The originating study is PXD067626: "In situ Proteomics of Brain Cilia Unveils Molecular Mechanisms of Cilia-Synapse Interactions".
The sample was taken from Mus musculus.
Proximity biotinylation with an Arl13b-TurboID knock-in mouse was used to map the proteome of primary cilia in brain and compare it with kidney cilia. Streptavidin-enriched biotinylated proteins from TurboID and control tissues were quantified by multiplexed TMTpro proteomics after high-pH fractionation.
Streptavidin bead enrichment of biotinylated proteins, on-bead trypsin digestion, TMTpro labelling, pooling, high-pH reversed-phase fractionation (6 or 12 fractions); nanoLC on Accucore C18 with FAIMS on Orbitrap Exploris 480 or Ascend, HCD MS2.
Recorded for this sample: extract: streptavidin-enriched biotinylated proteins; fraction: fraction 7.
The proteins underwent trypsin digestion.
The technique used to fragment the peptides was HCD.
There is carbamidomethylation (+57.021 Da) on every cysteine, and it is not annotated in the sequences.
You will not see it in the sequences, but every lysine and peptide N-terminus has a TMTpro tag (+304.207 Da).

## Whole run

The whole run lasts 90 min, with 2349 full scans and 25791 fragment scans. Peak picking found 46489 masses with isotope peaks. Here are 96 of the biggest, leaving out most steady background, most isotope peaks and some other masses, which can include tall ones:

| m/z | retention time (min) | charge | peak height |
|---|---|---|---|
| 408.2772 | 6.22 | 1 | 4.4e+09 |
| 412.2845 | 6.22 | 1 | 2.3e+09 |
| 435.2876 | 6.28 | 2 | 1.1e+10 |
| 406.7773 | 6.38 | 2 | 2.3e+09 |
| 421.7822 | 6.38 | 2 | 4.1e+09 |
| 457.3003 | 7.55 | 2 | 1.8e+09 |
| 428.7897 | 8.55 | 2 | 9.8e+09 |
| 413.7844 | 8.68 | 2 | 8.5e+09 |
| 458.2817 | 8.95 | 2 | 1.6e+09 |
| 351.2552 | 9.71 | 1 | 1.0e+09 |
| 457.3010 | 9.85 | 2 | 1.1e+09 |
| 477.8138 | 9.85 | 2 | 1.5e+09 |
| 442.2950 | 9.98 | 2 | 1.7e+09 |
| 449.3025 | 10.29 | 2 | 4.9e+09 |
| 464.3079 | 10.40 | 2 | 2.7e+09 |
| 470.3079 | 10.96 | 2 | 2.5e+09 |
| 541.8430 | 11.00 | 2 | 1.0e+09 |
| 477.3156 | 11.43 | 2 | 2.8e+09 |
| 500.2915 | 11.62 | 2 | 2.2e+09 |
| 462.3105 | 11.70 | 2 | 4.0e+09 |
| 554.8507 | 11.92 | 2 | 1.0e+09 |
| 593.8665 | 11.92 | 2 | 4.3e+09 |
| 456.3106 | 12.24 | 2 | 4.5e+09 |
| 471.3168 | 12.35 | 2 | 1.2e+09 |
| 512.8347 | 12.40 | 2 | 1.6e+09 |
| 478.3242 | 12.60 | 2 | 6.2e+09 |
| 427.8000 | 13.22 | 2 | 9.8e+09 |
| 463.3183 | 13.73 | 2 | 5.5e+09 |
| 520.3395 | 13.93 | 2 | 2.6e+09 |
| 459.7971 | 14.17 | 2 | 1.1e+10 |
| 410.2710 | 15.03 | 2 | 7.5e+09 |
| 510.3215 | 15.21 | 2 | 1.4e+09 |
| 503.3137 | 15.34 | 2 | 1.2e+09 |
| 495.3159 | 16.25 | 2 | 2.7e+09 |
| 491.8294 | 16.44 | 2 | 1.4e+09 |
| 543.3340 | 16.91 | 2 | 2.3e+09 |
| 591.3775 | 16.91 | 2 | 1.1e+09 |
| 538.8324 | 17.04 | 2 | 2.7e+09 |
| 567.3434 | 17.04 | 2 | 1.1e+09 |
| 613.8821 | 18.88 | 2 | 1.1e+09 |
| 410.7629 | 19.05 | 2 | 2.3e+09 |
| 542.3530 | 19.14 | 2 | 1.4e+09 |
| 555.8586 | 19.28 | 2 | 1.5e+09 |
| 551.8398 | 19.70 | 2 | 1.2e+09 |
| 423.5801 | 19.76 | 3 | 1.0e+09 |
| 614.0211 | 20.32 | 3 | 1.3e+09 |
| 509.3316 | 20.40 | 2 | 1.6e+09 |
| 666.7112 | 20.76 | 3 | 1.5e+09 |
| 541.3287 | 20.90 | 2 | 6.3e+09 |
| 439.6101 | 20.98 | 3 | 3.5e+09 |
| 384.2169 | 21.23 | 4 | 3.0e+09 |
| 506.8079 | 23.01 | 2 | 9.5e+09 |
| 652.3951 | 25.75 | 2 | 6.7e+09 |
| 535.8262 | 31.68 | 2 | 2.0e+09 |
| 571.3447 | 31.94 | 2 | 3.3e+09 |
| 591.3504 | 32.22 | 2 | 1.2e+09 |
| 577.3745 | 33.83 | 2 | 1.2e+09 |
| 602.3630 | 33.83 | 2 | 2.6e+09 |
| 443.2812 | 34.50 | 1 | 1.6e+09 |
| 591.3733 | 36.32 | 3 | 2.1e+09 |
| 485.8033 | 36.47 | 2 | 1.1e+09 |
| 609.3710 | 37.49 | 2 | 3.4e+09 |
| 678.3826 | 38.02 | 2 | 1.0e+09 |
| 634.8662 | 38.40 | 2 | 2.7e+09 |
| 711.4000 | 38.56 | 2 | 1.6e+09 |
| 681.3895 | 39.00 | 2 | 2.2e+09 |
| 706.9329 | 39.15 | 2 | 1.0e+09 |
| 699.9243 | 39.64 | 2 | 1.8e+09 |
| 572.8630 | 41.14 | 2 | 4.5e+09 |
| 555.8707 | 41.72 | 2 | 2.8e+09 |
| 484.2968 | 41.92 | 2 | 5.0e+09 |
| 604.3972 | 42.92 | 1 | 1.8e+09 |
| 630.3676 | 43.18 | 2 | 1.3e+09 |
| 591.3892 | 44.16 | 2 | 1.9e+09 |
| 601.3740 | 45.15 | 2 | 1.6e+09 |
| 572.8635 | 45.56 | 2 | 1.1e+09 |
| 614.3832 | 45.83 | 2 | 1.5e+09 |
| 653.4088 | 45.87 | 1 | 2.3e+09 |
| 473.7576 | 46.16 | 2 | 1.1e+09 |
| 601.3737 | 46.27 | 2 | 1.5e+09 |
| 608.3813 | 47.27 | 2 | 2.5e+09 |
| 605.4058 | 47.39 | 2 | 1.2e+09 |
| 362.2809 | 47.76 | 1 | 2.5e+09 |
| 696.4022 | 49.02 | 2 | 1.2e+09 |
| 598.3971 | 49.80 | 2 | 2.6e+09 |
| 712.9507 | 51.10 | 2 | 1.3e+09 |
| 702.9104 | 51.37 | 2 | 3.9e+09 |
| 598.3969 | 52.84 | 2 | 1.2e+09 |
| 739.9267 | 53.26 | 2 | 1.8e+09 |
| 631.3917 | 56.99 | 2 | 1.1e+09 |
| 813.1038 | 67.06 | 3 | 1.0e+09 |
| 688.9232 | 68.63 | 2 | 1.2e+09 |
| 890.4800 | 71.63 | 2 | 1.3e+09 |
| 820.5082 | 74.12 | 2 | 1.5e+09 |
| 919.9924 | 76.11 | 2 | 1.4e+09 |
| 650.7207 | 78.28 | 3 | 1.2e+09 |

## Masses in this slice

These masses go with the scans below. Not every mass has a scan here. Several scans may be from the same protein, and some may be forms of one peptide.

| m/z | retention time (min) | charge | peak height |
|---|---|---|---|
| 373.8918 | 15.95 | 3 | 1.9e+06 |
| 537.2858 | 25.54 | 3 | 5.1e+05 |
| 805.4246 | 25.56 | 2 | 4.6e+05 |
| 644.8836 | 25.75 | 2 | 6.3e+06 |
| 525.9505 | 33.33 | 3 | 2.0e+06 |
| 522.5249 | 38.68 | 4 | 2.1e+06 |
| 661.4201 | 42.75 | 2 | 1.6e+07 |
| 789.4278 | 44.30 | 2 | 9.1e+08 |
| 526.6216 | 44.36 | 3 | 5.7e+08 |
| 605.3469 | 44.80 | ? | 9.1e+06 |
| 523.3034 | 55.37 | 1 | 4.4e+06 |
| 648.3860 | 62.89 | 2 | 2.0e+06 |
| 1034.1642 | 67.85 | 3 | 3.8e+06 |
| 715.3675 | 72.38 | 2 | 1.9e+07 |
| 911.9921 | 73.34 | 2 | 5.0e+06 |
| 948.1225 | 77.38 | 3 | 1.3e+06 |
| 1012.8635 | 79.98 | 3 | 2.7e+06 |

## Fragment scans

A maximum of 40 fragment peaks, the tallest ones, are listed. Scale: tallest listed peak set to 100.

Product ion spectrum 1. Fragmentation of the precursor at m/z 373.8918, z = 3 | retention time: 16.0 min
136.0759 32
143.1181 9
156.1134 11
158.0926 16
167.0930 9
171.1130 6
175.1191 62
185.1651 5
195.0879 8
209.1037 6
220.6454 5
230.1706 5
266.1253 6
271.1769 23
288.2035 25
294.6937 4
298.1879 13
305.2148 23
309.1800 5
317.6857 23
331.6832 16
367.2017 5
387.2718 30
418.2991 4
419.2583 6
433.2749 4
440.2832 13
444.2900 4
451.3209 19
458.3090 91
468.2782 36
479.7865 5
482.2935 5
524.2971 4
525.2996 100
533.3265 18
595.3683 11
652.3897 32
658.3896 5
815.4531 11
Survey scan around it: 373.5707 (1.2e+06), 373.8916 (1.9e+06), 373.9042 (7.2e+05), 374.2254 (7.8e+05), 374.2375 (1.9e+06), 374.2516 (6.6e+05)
Peak labels: 175.1191 -> y1 +R, 288.2035 -> y2 +L, 387.2718 -> y3 +V, 458.3090 -> y4 +A, 595.3683 -> y5 +H, 298.1879 -> y5++, 652.3897 -> y6 +G, 468.2782 -> b1 +Y, 525.2996 -> b2 +G, 331.6832 -> b3++ +H, 367.2017 -> b4++ +A, 158.0926 -> y1-NH3, 271.1769 -> y2-NH3, 440.2832 -> a1, 143.1181 -> int AV-CO, 167.0930 -> int GH-CO, 171.1130 -> int AV, 195.0879 -> int GH, 209.1037 -> int HA, 266.1253 -> int GHA, 136.0759 -> immonium Y, 305.2148 -> whole tag
Best candidate: YGHAVLR, probability 0.99
From: Citrate synthase, mitochondrial (Cs, Q9CZU6)

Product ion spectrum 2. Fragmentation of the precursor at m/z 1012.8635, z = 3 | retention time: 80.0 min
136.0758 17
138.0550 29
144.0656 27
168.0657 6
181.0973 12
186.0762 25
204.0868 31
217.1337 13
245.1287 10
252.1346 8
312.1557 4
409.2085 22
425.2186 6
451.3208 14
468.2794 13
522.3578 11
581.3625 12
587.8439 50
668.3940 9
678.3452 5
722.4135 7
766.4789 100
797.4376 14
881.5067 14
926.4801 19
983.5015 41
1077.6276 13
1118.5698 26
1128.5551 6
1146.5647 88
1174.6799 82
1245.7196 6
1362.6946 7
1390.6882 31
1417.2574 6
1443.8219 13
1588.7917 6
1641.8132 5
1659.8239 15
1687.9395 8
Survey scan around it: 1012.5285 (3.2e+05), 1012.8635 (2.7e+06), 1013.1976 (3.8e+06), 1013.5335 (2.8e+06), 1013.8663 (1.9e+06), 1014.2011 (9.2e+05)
Peak labels: 451.3208 -> y1 +K, 522.3578 -> y2 +A, 766.4789 -> y4 +PF, 881.5067 -> y5 +D, 1077.6276 -> y7 +PV, 1174.6799 -> y8 +P, 587.8439 -> y8++, 1245.7196 -> y9 +A, 1443.8219 -> y11 +PT, 722.4135 -> y11++, 1687.9395 -> y13 +PF, 468.2794 -> b1 +Y, 581.3625 -> b2 +L, 668.3940 -> b3 +S, 797.4376 -> b4 +E, 926.4801 -> b5 +E, 983.5015 -> b6 +G, 1146.5647 -> b7 +Y, 1390.6882 -> b9 +PF, 1588.7917 -> b11 +PT, 1659.8239 -> b12 +A, 1118.5698 -> y18-NH3++, 1128.5551 -> b7-H2O, 1641.8132 -> b12-H2O, 1362.6946 -> a9, 138.0550 -> HexNAc fragment oxonium, 144.0656 -> HexNAc fragment oxonium, 168.0657 -> HexNAc-2H2O oxonium, 186.0762 -> HexNAc-H2O oxonium, 204.0868 -> HexNAc oxonium, 1417.2574 -> Y0++, 217.1337 -> int PF-CO, 245.1287 -> int PF, 312.1557 -> int PVD, 409.2085 -> int PPVD, 136.0758 -> immonium Y
Best candidate: YLSEEGYPFPTAPPVDPFAK + O-linked sugar of composition HexNAc1 (+203.079 Da) (site open), probability 0.90
From: DOMON domain-containing protein FRRS1L (Frrs1l, B1AXV0)

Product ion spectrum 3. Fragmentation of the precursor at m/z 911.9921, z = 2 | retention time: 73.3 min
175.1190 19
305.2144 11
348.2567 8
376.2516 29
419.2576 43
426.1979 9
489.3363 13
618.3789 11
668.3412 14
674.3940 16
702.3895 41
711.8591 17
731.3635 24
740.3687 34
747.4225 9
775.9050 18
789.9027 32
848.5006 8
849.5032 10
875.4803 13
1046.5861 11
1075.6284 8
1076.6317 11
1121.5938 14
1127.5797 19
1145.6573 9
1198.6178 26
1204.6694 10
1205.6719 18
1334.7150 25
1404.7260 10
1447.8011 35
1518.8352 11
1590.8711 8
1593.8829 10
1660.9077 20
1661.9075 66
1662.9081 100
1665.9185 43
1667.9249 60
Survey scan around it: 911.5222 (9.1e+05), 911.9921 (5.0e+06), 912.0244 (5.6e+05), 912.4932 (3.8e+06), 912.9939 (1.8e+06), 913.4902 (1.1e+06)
Peak labels: 1121.5938 -> y11, 1404.7260 -> y13 +PW, 419.2576 -> b1 +N, 702.3895 -> b3 +PW, 1127.5797 -> b7, 1198.6178 -> b8 +A, 668.3412 -> b9++ +H, 711.8591 -> b10++ +S, 740.3687 -> b11++ +G, 789.9027 -> b12++ +V, 731.3635 -> b11-H2O++, 674.3940 -> a3, 426.1979 -> int PNVD, 305.2144 -> whole tag
Best candidate: NPWPNVDAHSGVLL, probability 0.99
From: Citrate synthase, mitochondrial (Cs, Q9CZU6)

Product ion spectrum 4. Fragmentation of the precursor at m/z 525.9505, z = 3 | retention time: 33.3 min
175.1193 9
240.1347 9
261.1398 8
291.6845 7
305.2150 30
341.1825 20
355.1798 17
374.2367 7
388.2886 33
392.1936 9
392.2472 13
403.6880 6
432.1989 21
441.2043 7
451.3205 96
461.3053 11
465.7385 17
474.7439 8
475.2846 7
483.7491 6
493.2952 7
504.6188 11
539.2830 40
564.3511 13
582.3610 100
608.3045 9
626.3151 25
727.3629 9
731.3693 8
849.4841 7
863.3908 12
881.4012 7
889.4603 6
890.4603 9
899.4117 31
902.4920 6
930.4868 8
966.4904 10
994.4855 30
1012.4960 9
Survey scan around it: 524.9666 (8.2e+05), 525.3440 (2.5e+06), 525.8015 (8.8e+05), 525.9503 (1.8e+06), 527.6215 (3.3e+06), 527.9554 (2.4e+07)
Peak labels: none
Best candidate: none found

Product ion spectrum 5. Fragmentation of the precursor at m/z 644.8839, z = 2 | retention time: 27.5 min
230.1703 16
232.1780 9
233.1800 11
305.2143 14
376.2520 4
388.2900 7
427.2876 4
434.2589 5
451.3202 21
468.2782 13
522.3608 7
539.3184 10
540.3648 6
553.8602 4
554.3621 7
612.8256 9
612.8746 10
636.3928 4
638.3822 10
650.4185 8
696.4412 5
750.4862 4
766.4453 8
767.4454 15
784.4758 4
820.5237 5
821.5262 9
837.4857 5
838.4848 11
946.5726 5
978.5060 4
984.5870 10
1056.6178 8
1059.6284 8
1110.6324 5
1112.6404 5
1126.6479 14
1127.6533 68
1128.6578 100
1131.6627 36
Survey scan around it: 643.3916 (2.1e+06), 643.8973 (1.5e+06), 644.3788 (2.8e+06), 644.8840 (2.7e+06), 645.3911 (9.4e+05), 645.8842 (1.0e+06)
Peak labels: none
Best candidate: no peptide assigned

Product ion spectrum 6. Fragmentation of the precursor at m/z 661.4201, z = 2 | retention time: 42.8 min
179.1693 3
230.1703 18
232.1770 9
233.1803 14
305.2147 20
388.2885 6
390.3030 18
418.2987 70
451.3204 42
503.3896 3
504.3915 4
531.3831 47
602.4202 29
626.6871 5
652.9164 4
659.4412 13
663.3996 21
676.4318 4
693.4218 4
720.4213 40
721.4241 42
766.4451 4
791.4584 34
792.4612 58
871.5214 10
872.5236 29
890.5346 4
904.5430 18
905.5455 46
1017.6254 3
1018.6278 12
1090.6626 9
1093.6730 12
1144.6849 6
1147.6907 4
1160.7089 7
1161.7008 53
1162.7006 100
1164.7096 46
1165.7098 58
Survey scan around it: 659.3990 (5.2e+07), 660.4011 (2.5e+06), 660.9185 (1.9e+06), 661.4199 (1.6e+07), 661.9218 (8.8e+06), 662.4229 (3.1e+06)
Peak labels: 451.3204 -> y1 +K, 663.3996 -> y3 +PD, 720.4213 -> y4 +G, 791.4584 -> y5 +A, 904.5430 -> y6 +I, 418.2987 -> b1 +L, 531.3831 -> b2 +I, 602.4202 -> b3 +A, 659.4412 -> b4 +G, 871.5214 -> b6 +PD, 390.3030 -> a1, 503.3896 -> a2, 305.2147 -> whole tag
Best candidate: LIAGPDK, probability 0.85 / LLAGPDK, probability 0.10
Leucine and isoleucine cannot be told apart here.
From: Nicotinate phosphoribosyltransferase (Naprt, Q8CC86) (or a close relative)

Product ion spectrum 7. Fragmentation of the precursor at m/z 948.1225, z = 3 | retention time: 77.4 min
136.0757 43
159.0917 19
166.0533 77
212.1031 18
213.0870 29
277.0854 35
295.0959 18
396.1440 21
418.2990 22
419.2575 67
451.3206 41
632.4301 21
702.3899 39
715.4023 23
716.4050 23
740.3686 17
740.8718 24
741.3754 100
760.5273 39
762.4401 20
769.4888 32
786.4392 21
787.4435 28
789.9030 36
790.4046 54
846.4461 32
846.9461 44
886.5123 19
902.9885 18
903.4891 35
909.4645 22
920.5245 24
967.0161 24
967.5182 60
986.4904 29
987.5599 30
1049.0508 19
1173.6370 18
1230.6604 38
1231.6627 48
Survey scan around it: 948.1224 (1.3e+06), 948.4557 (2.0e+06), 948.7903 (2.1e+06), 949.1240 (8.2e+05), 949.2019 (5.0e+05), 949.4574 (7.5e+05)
Compared with scan 3, the neutral mass is about 1019.38 Da heavier. Recurring here: scan 3's b1, b3, b11++ and b12++.
Peak labels: 166.0533 -> y1 +M(ox), 295.0959 -> y2 +E, 396.1440 -> y3 +T, 419.2575 -> b1 +N, 702.3899 -> b3 +PW, 740.3686 -> b11++, 789.9030 -> b12++ +V, 846.4461 -> b13++ +L, 902.9885 -> b14++ +L, 967.0161 -> b15++ +Q, 277.0854 -> y2-H2O, 136.0757 -> immonium Y, 159.0917 -> immonium W, 740.8718 -> b11++ isotope, 790.4046 -> b12++ isotope, 846.9461 -> b13++ isotope, 903.4891 -> b14++ isotope
Best candidate: NPWPNVDAHSGVLLQYYGMTEM(ox), probability 0.90
From: Citrate synthase, mitochondrial (Cs, Q9CZU6)

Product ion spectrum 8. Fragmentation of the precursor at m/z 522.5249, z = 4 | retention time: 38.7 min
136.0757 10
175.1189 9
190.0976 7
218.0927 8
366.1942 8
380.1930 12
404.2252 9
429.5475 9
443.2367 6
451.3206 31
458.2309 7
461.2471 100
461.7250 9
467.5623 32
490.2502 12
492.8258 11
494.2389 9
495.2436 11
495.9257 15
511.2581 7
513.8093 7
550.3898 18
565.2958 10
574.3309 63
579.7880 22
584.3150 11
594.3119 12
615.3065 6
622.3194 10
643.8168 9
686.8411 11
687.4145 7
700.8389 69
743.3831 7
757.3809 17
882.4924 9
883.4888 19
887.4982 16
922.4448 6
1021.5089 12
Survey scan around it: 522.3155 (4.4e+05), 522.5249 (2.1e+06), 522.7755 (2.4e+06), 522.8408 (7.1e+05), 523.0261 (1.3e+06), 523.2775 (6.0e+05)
Peak labels: 175.1189 -> y1 +R, 404.2252 -> y3 +TQ, 461.2471 -> y4 +G, 574.3309 -> y5 +L, 687.4145 -> y6 +I, 565.2958 -> b2 +ME, 622.3194 -> b3 +G, 380.1930 -> b4++ +H, 922.4448 -> b5 +Y, 461.7250 -> b5++, 1021.5089 -> b6 +V, 511.2581 -> b6++, 579.7880 -> b7++ +H, 615.3065 -> b8++ +A, 643.8168 -> b9++ +G, 429.5475 -> b9+++, 700.8389 -> b10++ +N, 467.5623 -> b10+++, 757.3809 -> b11++ +I, 443.2367 -> y4-H2O, 136.0757 -> immonium Y
Best candidate: MEGHYVHAGNILGTQR, probability 0.99
From: Large ribosomal subunit protein bL27m (Mrpl27, Q99N92)

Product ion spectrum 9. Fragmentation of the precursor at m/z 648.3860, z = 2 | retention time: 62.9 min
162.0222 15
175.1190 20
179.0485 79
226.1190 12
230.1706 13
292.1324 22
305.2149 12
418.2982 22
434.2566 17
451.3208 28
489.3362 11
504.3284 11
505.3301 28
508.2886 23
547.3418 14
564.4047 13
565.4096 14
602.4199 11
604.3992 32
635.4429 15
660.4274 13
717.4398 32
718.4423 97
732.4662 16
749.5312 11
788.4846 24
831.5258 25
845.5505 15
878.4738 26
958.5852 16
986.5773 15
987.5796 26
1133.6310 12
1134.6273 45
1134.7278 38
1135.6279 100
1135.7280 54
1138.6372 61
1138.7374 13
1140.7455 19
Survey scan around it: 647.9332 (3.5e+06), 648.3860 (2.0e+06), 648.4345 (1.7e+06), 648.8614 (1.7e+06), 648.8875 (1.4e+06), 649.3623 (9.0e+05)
Peak labels: 175.1190 -> y1 +R, 508.2886 -> y4 +LGY, 878.4738 -> y8, 418.2982 -> b1 +L, 489.3362 -> b2 +A, 602.4199 -> b3 +L, 788.4846 -> b5 +GE, 958.5852 -> b7 +LG, 305.2149 -> whole tag
Best candidate: LALGELGYR, probability 0.80
From: Nicotinate phosphoribosyltransferase (Naprt, Q8CC86), if the peptide is right

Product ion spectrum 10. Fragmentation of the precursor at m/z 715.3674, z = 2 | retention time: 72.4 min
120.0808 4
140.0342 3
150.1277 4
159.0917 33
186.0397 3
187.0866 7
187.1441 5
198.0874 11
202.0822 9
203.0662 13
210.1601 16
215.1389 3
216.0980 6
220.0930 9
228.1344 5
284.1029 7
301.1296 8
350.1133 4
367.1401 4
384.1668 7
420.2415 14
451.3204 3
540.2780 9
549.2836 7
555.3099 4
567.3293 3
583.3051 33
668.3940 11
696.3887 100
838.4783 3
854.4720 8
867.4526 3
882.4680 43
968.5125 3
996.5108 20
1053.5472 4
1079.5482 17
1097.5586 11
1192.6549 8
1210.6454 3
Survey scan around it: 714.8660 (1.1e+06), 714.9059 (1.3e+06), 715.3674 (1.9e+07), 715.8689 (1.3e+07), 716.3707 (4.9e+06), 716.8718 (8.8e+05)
Peak labels: 220.0930 -> y2 +NS, 420.2415 -> b1 +D, 583.3051 -> b2 +Y, 696.3887 -> b3 +I, 882.4680 -> b4 +W, 996.5108 -> b5 +N, 1097.5586 -> b6 +T, 1210.6454 -> b7 +L, 202.0822 -> y2-H2O, 203.0662 -> y2-NH3, 1079.5482 -> b6-H2O, 555.3099 -> a2, 668.3940 -> a3, 854.4720 -> a4, 968.5125 -> a5, 187.1441 -> int TL-CO, 198.0874 -> int NT-H2O, 215.1389 -> int TL, 216.0980 -> int NT, 228.1344 -> int LN, 301.1296 -> int WN, 159.0917 -> immonium W
Best candidate: DYIWNTLNS, probability 0.99
From: Citrate synthase, mitochondrial (Cs, Q9CZU6)

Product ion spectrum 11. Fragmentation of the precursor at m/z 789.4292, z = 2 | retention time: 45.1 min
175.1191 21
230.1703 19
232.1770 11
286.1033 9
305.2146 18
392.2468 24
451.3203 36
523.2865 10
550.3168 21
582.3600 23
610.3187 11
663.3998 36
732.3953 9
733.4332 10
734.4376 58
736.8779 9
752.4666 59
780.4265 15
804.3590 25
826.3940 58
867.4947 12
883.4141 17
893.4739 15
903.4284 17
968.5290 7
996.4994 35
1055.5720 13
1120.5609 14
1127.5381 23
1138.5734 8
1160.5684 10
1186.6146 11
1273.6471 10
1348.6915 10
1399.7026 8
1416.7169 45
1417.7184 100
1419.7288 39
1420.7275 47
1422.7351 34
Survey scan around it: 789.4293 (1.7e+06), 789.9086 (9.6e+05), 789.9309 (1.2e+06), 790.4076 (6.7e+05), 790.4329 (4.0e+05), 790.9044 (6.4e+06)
Peak labels: 451.3203 -> y1 +K, 582.3600 -> y2 +M, 752.4666 -> y4 +GL, 867.4947 -> y5 +D, 1055.5720 -> y7 +ST, 1186.6146 -> y8 +M, 392.2468 -> b1 +S, 523.2865 -> b2 +M, 610.3187 -> b3 +S, 826.3940 -> b5 +TD, 883.4141 -> b6 +G, 996.4994 -> b7 +L, 1127.5381 -> b8 +M, 780.4265 -> p-H2O++, 305.2146 -> whole tag
Best candidate: SMSTDGLMK, probability 0.99
From: Citrate synthase, mitochondrial (Cs, Q9CZU6)

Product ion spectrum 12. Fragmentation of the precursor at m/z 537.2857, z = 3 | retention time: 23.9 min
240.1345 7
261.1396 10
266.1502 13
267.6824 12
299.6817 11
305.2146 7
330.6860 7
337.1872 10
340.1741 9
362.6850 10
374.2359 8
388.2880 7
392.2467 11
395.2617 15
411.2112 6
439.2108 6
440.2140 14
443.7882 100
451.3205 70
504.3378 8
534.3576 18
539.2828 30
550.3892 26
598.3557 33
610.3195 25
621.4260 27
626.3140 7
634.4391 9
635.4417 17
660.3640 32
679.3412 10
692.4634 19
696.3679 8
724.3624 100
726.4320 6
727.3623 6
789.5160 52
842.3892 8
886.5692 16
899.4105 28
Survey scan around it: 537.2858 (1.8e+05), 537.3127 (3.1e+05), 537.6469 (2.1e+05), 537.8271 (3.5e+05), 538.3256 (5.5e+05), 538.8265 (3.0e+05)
Peak labels: 451.3205 -> y1 +K, 598.3557 -> y2 +M(ox), 299.6817 -> y2++, 392.2467 -> b1 +S, 539.2828 -> b2 +M(ox), 626.3140 -> b3 +S, 727.3623 -> b4 +T, 842.3892 -> b5 +D, 899.4105 -> b6 +G, 534.3576 -> y2-CH4SO, 267.6824 -> y2-CH4SO++, 305.2146 -> whole tag
Best candidate: SM(ox)STDGLM(ox)K, probability 0.99
From: Citrate synthase, mitochondrial (Cs, Q9CZU6)
Probably mixed in: SM(ox)ANPPAAVK, 3+, precursor 537.31. Ions: 550.3892 -> y2, 610.3195 -> b3, 621.4260 -> y3, 692.4634 -> y4, 724.3624 -> b4, 789.5160 -> y5, 886.5692 -> y6

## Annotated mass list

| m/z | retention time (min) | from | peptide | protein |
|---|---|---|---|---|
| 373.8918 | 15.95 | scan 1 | YGHAVLR | Cs |
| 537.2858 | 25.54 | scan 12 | SM(ox)STDGLM(ox)K | Cs |
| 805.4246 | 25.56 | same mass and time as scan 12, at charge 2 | SM(ox)STDGLM(ox)K | Cs |
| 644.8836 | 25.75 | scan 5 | unknown | - |
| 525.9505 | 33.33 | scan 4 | unknown | - |
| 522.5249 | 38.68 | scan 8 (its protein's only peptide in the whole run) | MEGHYVHAGNILGTQR | Mrpl27 (rests on one peptide) |
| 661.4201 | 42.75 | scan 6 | LIAGPDK | Naprt (or a close relative) |
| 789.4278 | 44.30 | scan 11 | SMSTDGLMK | Cs |
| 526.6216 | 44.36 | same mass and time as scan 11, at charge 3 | SMSTDGLMK | Cs |
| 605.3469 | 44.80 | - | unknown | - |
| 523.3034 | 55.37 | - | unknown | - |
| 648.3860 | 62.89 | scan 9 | LALGELGYR (uncertain) | Naprt, if the peptide is right |
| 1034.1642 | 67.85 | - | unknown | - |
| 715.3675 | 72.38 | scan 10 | DYIWNTLNS | Cs |
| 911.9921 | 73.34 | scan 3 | NPWPNVDAHSGVLL | Cs |
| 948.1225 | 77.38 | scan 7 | NPWPNVDAHSGVLLQYYGMTEM(ox) | Cs |
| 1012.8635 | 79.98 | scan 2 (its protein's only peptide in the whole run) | YLSEEGYPFPTAPPVDPFAK and O-linked sugar of composition HexNAc1 (+203.079 Da), position not fixed by the fragments | Frrs1l (rests on one peptide) |

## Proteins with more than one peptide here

- Scans 1, 3, 7, 10, 11 and 12: 5 peptides of Citrate synthase, mitochondrial (Cs, Q9CZU6). These scans cover residues 330-338, 345-351, 396-417 and 451-459 of its 464 residues.